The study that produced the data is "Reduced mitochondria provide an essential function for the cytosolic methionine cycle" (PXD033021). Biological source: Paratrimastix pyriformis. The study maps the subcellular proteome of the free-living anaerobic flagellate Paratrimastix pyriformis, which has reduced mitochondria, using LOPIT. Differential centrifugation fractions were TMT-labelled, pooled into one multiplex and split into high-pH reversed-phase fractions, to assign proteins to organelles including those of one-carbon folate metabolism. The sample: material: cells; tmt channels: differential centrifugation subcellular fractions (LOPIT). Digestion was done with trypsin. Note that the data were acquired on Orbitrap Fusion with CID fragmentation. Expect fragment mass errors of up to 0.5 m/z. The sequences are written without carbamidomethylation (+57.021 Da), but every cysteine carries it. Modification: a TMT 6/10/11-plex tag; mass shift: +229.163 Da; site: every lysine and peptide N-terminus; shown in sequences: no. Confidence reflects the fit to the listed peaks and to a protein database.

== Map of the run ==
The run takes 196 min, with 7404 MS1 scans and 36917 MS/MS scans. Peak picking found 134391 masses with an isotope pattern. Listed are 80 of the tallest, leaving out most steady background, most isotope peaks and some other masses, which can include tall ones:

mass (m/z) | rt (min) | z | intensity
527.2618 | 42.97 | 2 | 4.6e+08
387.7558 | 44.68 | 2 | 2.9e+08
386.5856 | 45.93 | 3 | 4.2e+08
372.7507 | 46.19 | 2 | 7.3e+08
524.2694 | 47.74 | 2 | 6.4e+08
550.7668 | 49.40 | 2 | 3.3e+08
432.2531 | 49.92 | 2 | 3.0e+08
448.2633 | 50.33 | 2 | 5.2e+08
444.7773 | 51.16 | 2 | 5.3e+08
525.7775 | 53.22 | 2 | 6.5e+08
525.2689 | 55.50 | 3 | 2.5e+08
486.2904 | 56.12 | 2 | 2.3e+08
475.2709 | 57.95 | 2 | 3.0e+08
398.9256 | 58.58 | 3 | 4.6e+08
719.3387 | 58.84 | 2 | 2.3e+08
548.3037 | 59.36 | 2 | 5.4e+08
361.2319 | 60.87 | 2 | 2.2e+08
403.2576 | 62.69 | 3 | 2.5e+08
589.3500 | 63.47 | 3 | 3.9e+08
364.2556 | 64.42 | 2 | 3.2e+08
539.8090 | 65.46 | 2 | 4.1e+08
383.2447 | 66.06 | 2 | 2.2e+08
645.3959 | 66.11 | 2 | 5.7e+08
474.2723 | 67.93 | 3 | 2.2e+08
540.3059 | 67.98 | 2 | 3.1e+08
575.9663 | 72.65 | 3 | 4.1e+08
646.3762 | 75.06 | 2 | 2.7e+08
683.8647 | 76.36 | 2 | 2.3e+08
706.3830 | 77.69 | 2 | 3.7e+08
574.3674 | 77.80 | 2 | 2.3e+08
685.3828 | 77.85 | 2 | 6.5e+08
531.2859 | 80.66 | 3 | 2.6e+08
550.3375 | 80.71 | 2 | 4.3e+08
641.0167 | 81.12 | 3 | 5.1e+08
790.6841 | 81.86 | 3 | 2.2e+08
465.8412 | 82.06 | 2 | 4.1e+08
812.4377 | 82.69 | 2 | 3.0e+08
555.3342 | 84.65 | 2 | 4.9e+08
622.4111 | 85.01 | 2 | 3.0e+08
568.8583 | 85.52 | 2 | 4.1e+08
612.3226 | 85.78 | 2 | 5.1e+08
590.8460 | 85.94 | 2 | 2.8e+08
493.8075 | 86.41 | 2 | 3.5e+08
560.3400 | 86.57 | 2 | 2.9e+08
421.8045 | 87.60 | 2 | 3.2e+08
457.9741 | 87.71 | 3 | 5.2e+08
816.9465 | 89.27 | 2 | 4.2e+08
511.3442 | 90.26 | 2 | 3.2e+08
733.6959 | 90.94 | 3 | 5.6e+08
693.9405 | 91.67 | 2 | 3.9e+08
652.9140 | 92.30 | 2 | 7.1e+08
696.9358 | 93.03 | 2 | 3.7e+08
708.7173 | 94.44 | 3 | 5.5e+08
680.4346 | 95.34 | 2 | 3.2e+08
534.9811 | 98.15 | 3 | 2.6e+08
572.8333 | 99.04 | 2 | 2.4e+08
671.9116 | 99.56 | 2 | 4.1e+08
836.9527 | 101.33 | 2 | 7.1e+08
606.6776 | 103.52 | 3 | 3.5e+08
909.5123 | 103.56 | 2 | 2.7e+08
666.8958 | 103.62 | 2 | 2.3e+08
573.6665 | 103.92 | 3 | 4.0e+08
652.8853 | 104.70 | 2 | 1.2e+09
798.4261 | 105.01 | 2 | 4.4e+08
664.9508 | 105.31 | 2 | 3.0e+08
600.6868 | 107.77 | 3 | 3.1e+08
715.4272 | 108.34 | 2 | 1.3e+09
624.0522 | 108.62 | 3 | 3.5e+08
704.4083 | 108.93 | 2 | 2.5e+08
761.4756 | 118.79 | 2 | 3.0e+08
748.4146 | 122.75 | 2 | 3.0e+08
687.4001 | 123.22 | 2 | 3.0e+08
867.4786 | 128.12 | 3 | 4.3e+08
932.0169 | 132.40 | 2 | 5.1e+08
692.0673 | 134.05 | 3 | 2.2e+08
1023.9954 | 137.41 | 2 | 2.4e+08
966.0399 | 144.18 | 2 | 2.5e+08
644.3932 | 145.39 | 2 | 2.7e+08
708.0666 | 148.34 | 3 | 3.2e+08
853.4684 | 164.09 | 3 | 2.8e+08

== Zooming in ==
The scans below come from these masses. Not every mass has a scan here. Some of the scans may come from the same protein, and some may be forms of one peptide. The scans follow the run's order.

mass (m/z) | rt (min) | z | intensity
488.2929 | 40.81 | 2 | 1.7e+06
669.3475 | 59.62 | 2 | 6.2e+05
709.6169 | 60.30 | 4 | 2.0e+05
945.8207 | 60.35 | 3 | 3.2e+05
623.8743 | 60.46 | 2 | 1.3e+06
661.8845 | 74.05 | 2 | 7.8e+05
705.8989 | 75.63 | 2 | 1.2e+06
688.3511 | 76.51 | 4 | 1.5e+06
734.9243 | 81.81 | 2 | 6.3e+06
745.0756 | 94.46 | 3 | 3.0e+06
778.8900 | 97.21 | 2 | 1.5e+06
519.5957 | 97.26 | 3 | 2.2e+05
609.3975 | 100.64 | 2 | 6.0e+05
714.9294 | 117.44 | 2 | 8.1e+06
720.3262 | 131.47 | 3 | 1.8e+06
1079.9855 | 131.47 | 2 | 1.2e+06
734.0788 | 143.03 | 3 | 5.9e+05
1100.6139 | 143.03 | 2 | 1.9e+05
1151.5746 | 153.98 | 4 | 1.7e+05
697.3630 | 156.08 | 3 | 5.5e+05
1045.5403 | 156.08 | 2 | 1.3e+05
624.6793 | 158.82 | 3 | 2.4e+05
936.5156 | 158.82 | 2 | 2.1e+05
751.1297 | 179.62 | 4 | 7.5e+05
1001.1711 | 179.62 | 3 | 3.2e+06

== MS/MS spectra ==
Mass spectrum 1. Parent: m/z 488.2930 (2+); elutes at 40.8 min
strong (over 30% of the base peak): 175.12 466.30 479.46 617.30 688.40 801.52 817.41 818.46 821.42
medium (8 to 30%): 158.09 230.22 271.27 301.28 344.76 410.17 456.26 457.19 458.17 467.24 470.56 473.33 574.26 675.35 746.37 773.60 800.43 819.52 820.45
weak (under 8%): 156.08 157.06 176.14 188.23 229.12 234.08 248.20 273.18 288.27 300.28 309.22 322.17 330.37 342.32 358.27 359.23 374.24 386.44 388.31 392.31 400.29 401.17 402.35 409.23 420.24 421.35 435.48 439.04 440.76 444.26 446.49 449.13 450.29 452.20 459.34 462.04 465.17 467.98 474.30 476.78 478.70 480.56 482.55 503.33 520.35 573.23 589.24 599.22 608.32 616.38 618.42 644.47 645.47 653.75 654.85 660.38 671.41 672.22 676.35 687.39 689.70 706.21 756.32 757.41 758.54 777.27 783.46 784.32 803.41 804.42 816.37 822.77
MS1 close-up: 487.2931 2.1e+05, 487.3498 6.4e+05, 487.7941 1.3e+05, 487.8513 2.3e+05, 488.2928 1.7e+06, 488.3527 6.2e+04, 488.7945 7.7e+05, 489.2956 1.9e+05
Candidate peptides:
1. ATTNALR, 0.90
2. ATTNAIR, 0.10
Mass alone cannot separate the I and L versions.
Source protein: Alpha-galactosidase (PAPYR_1006, A0ABQ8UV99)
Fragment annotation for the first candidate:
158.09  y1-NH3
175.12  y1
271.27  y2-NH3
273.18  a1
288.27  y2
301.28  b1
342.32  y3-NH3
359.23  y3
402.35  b2
456.26  y4-NH3
473.33  y4
474.30  y4 isotope
479.46  precursor-H2O 2+
503.33  b3
574.26  y5
617.30  b4
618.42  b4 isotope
660.38  a5
675.35  y6
676.35  y6 isotope
688.40  b5
801.52  b6

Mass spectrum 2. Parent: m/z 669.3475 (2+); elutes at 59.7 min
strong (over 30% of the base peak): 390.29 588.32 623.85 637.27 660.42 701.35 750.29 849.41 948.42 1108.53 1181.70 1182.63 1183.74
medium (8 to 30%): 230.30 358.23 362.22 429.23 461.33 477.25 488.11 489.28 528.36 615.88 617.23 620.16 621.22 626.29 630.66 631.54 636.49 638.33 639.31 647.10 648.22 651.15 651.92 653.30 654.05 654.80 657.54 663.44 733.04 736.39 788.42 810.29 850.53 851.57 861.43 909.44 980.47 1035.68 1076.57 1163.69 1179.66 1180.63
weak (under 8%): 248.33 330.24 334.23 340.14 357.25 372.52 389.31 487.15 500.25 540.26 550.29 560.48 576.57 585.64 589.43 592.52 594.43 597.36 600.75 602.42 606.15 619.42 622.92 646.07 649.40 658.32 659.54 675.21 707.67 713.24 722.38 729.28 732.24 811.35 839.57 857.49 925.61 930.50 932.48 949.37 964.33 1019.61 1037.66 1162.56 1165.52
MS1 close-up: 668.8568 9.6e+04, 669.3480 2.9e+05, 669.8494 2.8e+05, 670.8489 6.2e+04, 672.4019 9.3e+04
Candidate peptides:
1. CVVLSCQSR, 0.99
Source protein: Defective in cullin neddylation protein (PAPYR_654, A0ABQ8UU55)
Fragment annotation:
362.22  a1
390.29  y3 or b1
461.33  a2
489.28  b2
550.29  y4
588.32  b3
589.43  b3 isotope
620.16  y5-NH3
637.27  y5
638.33  y5 isotope
660.42  precursor-H2O 2+
701.35  b4
732.24  y6-H2O
750.29  y6
788.42  b5
849.41  y7
850.53  y7 isotope
948.42  y8
949.37  y8 isotope
1076.57  b7
1163.69  b8

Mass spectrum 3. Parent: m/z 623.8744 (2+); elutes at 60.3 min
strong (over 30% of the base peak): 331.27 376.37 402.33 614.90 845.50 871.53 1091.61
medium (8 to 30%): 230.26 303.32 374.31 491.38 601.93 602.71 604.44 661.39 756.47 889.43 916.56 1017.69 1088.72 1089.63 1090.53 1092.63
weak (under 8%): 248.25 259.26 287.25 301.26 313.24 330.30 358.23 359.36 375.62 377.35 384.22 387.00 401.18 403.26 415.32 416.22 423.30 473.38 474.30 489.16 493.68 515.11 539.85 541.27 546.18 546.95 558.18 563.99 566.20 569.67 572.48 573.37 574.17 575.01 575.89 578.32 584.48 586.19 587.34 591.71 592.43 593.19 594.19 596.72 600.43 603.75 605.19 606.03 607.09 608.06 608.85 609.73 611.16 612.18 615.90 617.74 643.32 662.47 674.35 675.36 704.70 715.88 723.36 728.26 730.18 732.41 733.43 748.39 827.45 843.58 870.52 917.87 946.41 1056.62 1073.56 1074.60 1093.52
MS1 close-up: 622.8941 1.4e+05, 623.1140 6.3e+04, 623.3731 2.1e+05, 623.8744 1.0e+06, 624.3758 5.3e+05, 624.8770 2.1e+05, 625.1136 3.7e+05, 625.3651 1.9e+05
Candidate peptides:
1. TAPSGIDK, 0.99
Source protein: Uncharacterized protein (PAPYR_5712, A0ABQ8UGY1)
Fragment annotation:
303.32  a1
331.27  b1
374.31  a2
376.37  y1
377.35  y1 isotope
384.22  b2-H2O
402.33  b2
403.26  b2 isotope
423.30  y6 2+
474.30  y2-NH3
491.38  y2
604.44  y3
614.90  precursor-H2O 2+
643.32  b5
661.39  y4
662.47  y4 isotope
748.39  y5
756.47  b6
827.45  y6-H2O
845.50  y6
871.53  b7
916.56  y7

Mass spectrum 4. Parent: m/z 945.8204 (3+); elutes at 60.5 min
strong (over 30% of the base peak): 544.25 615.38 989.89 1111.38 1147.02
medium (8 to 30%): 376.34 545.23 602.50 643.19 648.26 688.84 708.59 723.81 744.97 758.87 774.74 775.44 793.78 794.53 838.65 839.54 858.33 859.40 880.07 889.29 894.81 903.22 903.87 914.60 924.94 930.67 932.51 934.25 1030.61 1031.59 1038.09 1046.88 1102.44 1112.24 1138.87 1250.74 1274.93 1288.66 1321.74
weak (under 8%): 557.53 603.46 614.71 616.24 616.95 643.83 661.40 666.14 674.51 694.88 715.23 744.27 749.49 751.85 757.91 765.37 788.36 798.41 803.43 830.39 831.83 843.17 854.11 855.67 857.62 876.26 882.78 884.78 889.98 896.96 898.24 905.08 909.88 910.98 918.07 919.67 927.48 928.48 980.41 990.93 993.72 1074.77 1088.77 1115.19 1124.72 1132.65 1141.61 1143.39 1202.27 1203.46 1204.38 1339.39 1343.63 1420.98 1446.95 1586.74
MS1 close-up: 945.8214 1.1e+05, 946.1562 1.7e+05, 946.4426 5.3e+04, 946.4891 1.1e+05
Candidate peptides:
1. QKETEEATATEEGDNEAPAK, 0.99
Source protein: DNA-directed RNA polymerase I subunit RPA43 (PAPYR_10513, A0ABQ8U8G3)
Fragment annotation:
376.34  y1
544.25  y3
545.23  y3 isotope
602.50  b6 2+
615.38  y4
616.24  y4 isotope
688.84  b8 2+
723.81  b9 2+
774.74  b10 2+
858.33  y6
903.87  b12 2+
927.48  b4-H2O
928.48  b4-NH3
989.89  b14 2+
1030.61  y8
1046.88  b15 2+
1074.77  b5
1111.38  b16 2+
1141.61  y9-H2O
1147.02  b17 2+
1288.66  y10
1446.95  b9

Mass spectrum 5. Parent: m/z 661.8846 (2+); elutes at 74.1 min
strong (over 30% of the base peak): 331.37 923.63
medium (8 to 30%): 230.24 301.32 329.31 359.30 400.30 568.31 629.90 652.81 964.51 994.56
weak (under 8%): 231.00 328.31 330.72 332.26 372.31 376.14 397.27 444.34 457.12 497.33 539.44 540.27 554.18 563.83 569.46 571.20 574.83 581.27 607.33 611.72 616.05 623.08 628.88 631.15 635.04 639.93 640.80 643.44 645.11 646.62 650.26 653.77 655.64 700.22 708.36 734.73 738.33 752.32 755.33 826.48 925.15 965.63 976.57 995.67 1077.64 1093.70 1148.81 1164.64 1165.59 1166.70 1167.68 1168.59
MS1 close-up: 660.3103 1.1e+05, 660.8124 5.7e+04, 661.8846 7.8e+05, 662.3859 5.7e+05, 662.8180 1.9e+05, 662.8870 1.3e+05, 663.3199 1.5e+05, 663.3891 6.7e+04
Candidate peptides:
1. VAPAPSPDLAR, 0.99
Source protein: Ubiquitin-like domain-containing protein (PAPYR_7234, A0ABQ8UDH6)
Fragment annotation:
301.32  a1
329.31  b1
359.30  y3
372.31  a2
400.30  b2
568.31  b4
569.46  b4 isotope
652.81  precursor-H2O 2+
752.32  b6
755.33  y7
923.63  y9
964.51  b8
965.63  b8 isotope
994.56  y10
995.67  y10 isotope
1077.64  b9
1148.81  b10

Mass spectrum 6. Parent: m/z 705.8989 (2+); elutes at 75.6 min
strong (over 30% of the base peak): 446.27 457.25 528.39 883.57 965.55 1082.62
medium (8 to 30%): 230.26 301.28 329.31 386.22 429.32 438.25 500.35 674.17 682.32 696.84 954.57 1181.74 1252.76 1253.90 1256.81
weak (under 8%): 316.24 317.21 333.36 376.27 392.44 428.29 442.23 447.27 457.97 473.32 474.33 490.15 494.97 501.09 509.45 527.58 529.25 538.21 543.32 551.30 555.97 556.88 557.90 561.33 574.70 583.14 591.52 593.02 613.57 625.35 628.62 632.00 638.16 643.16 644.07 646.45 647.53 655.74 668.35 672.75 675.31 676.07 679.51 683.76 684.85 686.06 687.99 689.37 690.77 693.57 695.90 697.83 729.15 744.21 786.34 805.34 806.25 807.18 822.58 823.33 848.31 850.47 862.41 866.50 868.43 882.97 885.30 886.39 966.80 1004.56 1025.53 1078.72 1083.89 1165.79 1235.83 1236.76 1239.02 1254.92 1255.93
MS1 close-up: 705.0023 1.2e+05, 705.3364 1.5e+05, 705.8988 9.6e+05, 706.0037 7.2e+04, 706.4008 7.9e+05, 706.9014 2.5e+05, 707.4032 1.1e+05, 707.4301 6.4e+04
Candidate peptides:
1. VGAAPGPADLSAR, 0.99
Source protein: Uncharacterized protein (PAPYR_4589, A0ABQ8UQA8)
Fragment annotation:
301.28  a1
316.24  y3-NH3
329.31  b1
333.36  y3
386.22  b2
428.29  y4-H2O
429.32  a3 or y4-NH3
446.27  y4
447.27  y4 isotope
457.25  b3
500.35  a4
528.39  b4
529.25  b4 isotope
561.33  y5
625.35  b5
682.32  b6
696.84  precursor-H2O 2+
786.34  y8
850.47  b8
866.50  y9-NH3
883.57  y9
954.57  y10
965.55  b9
1025.53  y11
1078.72  b10
1082.62  y12
1165.79  b11
1236.76  b12

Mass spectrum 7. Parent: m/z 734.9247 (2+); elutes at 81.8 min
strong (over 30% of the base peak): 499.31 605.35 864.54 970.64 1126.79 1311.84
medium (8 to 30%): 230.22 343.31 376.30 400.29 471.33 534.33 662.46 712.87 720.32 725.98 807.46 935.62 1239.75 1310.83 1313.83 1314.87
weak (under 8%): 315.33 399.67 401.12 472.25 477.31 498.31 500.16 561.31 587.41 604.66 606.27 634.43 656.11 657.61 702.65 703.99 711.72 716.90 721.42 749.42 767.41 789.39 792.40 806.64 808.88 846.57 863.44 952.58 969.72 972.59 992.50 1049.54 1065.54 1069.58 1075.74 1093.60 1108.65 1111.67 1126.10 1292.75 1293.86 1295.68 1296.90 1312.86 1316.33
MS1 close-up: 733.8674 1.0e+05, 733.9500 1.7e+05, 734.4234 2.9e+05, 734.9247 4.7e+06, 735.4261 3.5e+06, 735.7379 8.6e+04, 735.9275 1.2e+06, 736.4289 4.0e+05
Candidate peptides:
1. LGVYSDAGTK, 0.99
Source protein: Alpha-galactosidase (PAPYR_1006, A0ABQ8UV99)
Fragment annotation:
315.33  a1
343.31  b1
376.30  y1
400.29  b2
401.12  b2 isotope
471.33  a3
477.31  y2
499.31  b3
500.16  b3 isotope
534.33  y3
587.41  y4-H2O
605.35  y4
606.27  y4 isotope
634.43  a4
662.46  b4
720.32  y5
725.98  precursor-H2O 2+
749.42  b5
807.46  y6
846.57  b6-H2O
864.54  b6
935.62  b7
952.58  y7-H2O
970.64  y7
992.50  b8
1069.58  y8
1093.60  b9
1108.65  y9-H2O
1126.79  y9

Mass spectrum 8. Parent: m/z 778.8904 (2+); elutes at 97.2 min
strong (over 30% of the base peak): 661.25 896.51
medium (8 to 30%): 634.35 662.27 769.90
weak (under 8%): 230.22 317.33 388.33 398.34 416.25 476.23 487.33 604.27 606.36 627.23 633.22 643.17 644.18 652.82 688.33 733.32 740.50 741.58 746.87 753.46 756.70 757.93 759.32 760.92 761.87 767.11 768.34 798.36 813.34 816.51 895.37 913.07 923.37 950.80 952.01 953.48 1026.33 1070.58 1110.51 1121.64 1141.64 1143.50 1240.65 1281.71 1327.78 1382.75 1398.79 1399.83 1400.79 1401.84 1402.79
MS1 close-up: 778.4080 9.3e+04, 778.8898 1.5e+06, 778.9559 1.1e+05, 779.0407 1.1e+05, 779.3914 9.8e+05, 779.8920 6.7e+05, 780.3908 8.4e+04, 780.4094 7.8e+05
Candidate peptides:
1. SVAFFDGPACTR, 0.99
Source protein: Uncharacterized protein (PAPYR_5712, A0ABQ8UGY1)
Fragment annotation:
317.33  b1
416.25  b2
487.33  b3
606.36  a4
634.35  b4
644.18  y6-NH3
661.25  y6
662.27  y6 isotope
769.90  precursor-H2O 2+
896.51  b6
923.37  y8
953.48  b7
1070.58  y9
1121.64  b9
1141.64  y10
1240.65  y11

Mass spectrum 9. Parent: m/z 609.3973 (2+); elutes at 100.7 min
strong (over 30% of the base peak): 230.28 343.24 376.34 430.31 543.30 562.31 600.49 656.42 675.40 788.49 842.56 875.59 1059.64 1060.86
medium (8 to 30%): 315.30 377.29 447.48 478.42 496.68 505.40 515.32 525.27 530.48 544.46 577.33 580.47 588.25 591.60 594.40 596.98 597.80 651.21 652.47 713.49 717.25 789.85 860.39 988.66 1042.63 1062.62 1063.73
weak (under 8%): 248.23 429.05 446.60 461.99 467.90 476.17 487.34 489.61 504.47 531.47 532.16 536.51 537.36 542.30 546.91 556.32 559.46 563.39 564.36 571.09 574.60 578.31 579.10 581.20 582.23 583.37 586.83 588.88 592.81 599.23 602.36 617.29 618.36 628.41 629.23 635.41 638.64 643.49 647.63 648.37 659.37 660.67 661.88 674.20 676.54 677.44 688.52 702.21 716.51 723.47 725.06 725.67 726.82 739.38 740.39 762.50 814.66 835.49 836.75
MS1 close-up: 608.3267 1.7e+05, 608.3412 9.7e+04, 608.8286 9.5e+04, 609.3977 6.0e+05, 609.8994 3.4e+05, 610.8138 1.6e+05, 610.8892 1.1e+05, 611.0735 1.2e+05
Candidate peptides:
1. LSLIGEK, 0.60
2. LSILGEK, 0.40
Mass alone cannot separate the I and L versions.
Source protein: Uncharacterized protein (PAPYR_4589, A0ABQ8UQA8)
Fragment annotation for the first candidate:
315.30  a1
343.24  b1
376.34  y1
377.29  y1 isotope
430.31  b2
487.34  y2-H2O
505.40  y2
515.32  a3
525.27  b3-H2O
543.30  b3
544.46  b3 isotope
562.31  y3
563.39  y3 isotope
600.49  precursor-H2O 2+
656.42  b4
675.40  y4
676.54  y4 isotope
713.49  b5
788.49  y5
842.56  b6
875.59  y6

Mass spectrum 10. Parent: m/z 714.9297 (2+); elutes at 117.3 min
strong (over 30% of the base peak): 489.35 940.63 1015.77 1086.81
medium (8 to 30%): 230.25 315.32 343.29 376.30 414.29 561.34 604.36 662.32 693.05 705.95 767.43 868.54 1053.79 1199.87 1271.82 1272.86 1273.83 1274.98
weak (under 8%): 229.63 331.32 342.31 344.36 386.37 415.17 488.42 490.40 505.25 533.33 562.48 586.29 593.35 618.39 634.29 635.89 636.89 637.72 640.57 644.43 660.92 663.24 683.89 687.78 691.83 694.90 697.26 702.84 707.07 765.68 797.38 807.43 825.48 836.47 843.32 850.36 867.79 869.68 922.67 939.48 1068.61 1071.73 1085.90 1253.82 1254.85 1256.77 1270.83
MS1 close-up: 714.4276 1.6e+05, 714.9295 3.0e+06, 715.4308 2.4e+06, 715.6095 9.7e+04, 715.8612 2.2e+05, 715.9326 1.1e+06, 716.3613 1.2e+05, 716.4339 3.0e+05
Candidate peptides:
1. IAFTYDLK, 0.99
Source protein: D-alanine--D-alanine ligase (PAPYR_10366, A0ABQ8U680)
Fragment annotation:
315.32  a1
343.29  b1
376.30  y1
386.37  a2
414.29  b2
415.17  b2 isotope
489.35  y2
490.40  y2 isotope
533.33  a3
561.34  b3
562.48  b3 isotope
604.36  y3
662.32  b4
663.24  b4 isotope
705.95  precursor-H2O 2+
767.43  y4
807.43  b5-H2O
825.48  b5
868.54  y5
869.68  y5 isotope
940.63  b6
1015.77  y6
1053.79  b7
1086.81  y7

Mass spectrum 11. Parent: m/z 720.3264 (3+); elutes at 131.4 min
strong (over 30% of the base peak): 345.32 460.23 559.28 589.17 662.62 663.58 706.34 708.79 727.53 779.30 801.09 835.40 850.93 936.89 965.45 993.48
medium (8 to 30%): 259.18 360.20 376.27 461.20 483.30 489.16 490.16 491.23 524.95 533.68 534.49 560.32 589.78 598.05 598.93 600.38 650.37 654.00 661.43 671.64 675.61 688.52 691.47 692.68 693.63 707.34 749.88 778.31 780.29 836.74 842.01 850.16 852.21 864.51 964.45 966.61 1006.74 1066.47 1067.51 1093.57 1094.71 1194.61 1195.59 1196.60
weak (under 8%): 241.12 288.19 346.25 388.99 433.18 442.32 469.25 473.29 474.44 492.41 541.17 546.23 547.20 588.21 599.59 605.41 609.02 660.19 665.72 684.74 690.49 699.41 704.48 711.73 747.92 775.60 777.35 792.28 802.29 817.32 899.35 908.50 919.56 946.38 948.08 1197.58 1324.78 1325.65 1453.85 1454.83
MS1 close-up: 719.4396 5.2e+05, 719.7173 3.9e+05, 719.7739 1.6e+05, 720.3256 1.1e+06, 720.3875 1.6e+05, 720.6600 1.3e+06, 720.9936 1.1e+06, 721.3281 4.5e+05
Candidate peptides:
1. EMCEWTEEEFVDGLR, 0.99
Source protein: Defective in cullin neddylation protein (PAPYR_654, A0ABQ8UU55)
Fragment annotation:
288.19  y2
345.32  y3
442.32  y4-H2O
460.23  y4
461.20  y4 isotope
490.16  b2
559.28  y5
560.32  y5 isotope
598.05  y10 2+ or b7 2+
650.37  b3
654.00  b8-H2O 2+
662.62  b8 2+
706.34  y6
707.34  y6 isotope
727.53  b9 2+
779.30  b4
780.29  b4 isotope
801.09  b10 2+
835.40  y7 or y13 2+
964.45  y8
965.45  b5
966.61  b5 isotope
1066.47  b6
1067.51  b6 isotope
1093.57  y9
1194.61  y10
1195.59  b7
1196.60  b7 isotope

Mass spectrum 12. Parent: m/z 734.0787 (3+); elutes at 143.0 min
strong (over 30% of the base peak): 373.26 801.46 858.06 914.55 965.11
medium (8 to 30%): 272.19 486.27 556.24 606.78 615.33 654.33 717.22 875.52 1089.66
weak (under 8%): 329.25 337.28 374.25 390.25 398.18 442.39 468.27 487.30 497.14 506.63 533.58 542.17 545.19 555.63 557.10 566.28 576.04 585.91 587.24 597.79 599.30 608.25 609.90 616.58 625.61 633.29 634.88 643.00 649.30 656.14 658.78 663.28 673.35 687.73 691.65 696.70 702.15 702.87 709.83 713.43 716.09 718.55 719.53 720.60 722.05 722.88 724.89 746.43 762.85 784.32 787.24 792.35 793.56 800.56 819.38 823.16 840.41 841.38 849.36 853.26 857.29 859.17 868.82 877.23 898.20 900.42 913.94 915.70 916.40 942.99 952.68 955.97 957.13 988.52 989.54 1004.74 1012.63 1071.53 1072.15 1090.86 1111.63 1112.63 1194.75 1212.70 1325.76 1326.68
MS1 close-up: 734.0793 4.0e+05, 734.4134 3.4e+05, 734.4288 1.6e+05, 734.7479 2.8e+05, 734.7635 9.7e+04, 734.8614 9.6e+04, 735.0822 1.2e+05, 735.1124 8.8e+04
Candidate peptides:
1. ASGGLPEGNVTIEFLITPR, 0.99
Source protein: Defective in cullin neddylation protein (PAPYR_654, A0ABQ8UU55)
Fragment annotation:
272.19  y2
373.26  y3
374.25  y3 isotope
486.27  y4
487.30  y4 isotope
556.24  b10 2+
597.79  b11-H2O 2+
599.30  y5
606.78  b11 2+
615.33  b5
654.33  b12-H2O 2+
746.43  y6
793.56  y14 2+
801.46  b14 2+
841.38  b7
858.06  b15 2+
875.52  y7
914.55  b16 2+
965.11  b17 2+
988.52  y8
989.54  y8 isotope
1089.66  y9
1090.86  y9 isotope
1111.63  b10
1112.63  b10 isotope
1325.76  b12
1326.68  b12 isotope

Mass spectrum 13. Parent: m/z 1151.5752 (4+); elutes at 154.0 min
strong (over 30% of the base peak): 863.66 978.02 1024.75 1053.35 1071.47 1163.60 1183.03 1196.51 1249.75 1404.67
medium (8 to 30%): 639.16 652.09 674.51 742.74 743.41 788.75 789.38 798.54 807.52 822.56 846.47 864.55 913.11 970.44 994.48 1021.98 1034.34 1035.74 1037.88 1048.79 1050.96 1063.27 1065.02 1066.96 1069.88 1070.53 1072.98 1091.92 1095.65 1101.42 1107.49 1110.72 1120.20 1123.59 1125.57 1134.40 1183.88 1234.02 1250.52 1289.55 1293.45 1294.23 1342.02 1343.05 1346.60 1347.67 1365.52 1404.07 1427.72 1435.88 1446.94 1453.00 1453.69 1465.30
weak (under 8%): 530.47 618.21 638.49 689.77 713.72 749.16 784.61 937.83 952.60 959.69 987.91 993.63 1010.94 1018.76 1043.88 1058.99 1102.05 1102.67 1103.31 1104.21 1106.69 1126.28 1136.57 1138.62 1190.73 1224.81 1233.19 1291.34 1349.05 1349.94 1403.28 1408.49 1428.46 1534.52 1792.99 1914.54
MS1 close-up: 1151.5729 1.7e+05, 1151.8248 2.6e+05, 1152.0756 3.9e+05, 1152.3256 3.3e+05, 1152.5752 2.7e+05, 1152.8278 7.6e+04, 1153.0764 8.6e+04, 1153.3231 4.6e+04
Candidate peptides: no peptide assigned

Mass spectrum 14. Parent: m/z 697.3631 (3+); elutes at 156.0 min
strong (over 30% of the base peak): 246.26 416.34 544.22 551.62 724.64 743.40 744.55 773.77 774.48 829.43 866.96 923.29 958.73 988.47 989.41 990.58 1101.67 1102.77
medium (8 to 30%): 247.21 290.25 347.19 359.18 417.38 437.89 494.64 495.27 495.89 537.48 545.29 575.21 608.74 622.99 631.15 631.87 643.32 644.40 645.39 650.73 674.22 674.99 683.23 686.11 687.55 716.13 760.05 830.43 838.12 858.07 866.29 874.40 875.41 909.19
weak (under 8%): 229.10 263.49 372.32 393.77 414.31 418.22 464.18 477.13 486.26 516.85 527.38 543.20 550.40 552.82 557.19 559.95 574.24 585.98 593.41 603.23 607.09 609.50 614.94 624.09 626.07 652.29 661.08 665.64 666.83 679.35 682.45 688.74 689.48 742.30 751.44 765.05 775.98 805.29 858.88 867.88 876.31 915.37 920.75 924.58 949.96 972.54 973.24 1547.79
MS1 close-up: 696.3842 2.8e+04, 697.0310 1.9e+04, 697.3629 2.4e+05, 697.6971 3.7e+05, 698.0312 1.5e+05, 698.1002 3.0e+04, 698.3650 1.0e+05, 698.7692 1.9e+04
Candidate peptides:
1. WDLVMNICEGVQGIAR, 0.99
Source protein: D-alanine--D-alanine ligase (PAPYR_10366, A0ABQ8U680)
Fragment annotation:
229.10  y2-NH3
246.26  y2
359.18  y3
416.34  y4 or b1
437.89  b5 2+
495.27  y9 2+
527.38  y5-NH3
544.22  y5
545.29  y5 isotope
551.62  y10 2+
608.74  y11 2+
631.15  b8 2+
643.32  y6
644.40  b3
645.39  b3 isotope
674.22  y12 2+
682.45  y7-H2O
724.64  b10 2+
743.40  b4
744.55  b4 isotope
765.05  b11-H2O 2+
773.77  b11 2+
829.43  y8
830.43  y8 isotope
838.12  y15 2+ or b12 2+
866.29  b13 2+
874.40  b5
923.29  b14 2+
958.73  b15 2+
988.47  b6
989.41  y9
990.58  y9 isotope
1101.67  b7
1102.77  y10

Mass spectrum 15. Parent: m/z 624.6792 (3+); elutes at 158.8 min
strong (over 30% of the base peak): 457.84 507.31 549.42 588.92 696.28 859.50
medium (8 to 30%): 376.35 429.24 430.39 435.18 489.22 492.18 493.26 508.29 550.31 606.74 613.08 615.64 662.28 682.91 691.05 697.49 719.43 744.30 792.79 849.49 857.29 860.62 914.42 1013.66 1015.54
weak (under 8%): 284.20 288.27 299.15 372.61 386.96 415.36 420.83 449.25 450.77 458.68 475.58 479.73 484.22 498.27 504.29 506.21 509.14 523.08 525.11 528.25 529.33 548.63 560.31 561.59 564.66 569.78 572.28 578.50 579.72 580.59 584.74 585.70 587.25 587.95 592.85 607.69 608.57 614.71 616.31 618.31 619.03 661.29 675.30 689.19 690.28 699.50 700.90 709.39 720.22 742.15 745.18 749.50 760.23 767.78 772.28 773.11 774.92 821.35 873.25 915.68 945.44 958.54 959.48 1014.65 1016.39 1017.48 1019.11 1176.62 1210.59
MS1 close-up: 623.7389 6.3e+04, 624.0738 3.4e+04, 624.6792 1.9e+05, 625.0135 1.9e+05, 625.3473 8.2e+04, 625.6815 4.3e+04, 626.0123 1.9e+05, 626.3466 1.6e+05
Candidate peptides:
1. SIAENLGVYFGGFLR, 0.99
Source protein: EamA family transporter (PAPYR_1355, A0ABQ8UUF6)
Fragment annotation:
429.24  b6 2+
430.39  y7 2+ or b2
435.18  y3
457.84  b7 2+
492.18  y4
507.31  b8 2+
549.42  y5
550.31  y5 isotope
588.92  b9 2+
662.28  b10 2+
691.05  b11 2+
696.28  y6
719.43  b12 2+
744.30  b5
745.18  b5 isotope
792.79  b13 2+
849.49  b14 2+
857.29  b6
859.50  y7
860.62  y7 isotope
914.42  b7
958.54  y8
959.48  y8 isotope
1013.66  b8
1014.65  b8 isotope
1015.54  y9
1016.39  y9 isotope
1176.62  b9

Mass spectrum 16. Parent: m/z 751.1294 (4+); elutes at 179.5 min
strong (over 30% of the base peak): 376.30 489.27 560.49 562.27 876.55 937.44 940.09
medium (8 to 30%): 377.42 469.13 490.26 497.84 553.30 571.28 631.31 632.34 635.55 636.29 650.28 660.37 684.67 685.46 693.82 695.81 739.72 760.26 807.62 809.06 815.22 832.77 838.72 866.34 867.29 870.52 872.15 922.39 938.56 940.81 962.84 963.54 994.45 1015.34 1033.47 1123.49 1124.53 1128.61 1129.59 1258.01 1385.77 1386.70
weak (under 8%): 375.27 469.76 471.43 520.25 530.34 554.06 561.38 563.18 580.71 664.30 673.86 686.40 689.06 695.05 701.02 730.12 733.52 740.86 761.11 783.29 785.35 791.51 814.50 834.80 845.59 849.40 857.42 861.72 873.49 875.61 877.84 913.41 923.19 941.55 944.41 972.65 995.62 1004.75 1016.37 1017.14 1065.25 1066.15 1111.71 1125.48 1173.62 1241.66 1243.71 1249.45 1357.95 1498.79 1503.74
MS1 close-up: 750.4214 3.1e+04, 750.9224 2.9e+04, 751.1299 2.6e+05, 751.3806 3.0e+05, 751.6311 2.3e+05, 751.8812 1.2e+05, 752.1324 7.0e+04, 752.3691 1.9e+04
Candidate peptides:
1. GFSETDAGEFDIDETVDALEAAIK, 0.99
Source protein: D-alanine--D-alanine ligase (PAPYR_10366, A0ABQ8U680)
Fragment annotation:
376.30  y1
377.42  y1 isotope
471.43  y2-H2O
489.27  y2
490.26  y2 isotope
497.84  b8 2+
530.34  y8 2+
560.49  y3
561.38  y3 isotope
562.27  b9 2+
631.31  y4
632.34  b4-H2O
650.28  b4
807.62  b13 2+
809.06  y13 2+
866.34  b6 or y14 2+
872.15  b14 2+
873.49  y6
913.41  b15-H2O 2+
922.39  b15 2+
937.44  b7
938.56  b7 isotope
940.09  y15 2+
994.45  b8
995.62  b8 isotope
1004.75  y16 2+
1033.47  y17 2+
1123.49  b9
1498.79  b12
1503.74  y12

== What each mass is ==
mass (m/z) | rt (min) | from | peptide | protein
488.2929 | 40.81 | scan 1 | ATTNALR | Alpha-galactosidase (A0ABQ8UV99)
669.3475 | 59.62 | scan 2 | CVVLSCQSR | Defective in cullin neddylation protein (A0ABQ8UU55)
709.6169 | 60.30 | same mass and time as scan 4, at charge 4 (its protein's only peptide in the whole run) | QKETEEATATEEGDNEAPAK | DNA-directed RNA polymerase I subunit RPA43 (A0ABQ8U8G3) (rests on one peptide)
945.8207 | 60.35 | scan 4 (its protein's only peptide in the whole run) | QKETEEATATEEGDNEAPAK | DNA-directed RNA polymerase I subunit RPA43 (A0ABQ8U8G3) (rests on one peptide)
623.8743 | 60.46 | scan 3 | TAPSGIDK | Uncharacterized protein (A0ABQ8UGY1)
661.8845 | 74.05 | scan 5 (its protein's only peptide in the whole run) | VAPAPSPDLAR | Ubiquitin-like domain-containing protein (A0ABQ8UDH6) (rests on one peptide)
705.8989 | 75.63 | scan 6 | VGAAPGPADLSAR | Uncharacterized protein (A0ABQ8UQA8)
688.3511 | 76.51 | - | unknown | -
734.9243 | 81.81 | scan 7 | LGVYSDAGTK | Alpha-galactosidase (A0ABQ8UV99)
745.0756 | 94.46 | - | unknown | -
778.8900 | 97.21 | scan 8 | SVAFFDGPACTR | Uncharacterized protein (A0ABQ8UGY1)
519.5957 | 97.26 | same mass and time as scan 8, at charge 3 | SVAFFDGPACTR | Uncharacterized protein (A0ABQ8UGY1)
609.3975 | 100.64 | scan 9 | LSLIGEK (I or L uncertain) | Uncharacterized protein (A0ABQ8UQA8)
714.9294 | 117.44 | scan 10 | IAFTYDLK | D-alanine--D-alanine ligase (A0ABQ8U680)
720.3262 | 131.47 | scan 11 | EMCEWTEEEFVDGLR | Defective in cullin neddylation protein (A0ABQ8UU55)
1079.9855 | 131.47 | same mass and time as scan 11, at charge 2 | EMCEWTEEEFVDGLR | Defective in cullin neddylation protein (A0ABQ8UU55)
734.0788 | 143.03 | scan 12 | ASGGLPEGNVTIEFLITPR | Defective in cullin neddylation protein (A0ABQ8UU55)
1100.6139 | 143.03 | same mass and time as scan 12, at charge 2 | ASGGLPEGNVTIEFLITPR | Defective in cullin neddylation protein (A0ABQ8UU55)
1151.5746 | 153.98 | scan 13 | unknown | -
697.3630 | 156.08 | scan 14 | WDLVMNICEGVQGIAR | D-alanine--D-alanine ligase (A0ABQ8U680)
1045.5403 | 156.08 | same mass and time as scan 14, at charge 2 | WDLVMNICEGVQGIAR | D-alanine--D-alanine ligase (A0ABQ8U680)
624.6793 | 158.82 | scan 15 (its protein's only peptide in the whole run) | SIAENLGVYFGGFLR | EamA family transporter (A0ABQ8UUF6) (rests on one peptide)
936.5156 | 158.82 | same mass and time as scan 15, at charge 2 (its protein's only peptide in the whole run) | SIAENLGVYFGGFLR | EamA family transporter (A0ABQ8UUF6) (rests on one peptide)
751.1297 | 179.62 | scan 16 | GFSETDAGEFDIDETVDALEAAIK | D-alanine--D-alanine ligase (A0ABQ8U680)
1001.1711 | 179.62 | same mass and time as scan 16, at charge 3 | GFSETDAGEFDIDETVDALEAAIK | D-alanine--D-alanine ligase (A0ABQ8U680)

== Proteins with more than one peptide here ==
- Scans 1 and 7: 2 peptides of Alpha-galactosidase (PAPYR_1006, A0ABQ8UV99). These scans cover residues 104-113 and 451-457 of its 495 residues.
- Scans 2, 11 and 12: 3 peptides of Defective in cullin neddylation protein (PAPYR_654, A0ABQ8UU55). These scans cover residues 49-57, 66-84 and 190-204 of its 344 residues.
- Scans 3 and 8: 2 peptides of Uncharacterized protein (PAPYR_5712, A0ABQ8UGY1). These scans cover residues 172-183 and 316-323 of its 467 residues.
- Scans 6 and 9: 2 peptides of Uncharacterized protein (PAPYR_4589, A0ABQ8UQA8). These scans cover residues 2388-2400 and 3188-3194 of its 3415 residues.
- Scans 10, 14 and 16: 3 peptides of D-alanine--D-alanine ligase (PAPYR_10366, A0ABQ8U680). These scans cover residues 601-608, 615-638 and 663-678 of its 980 residues.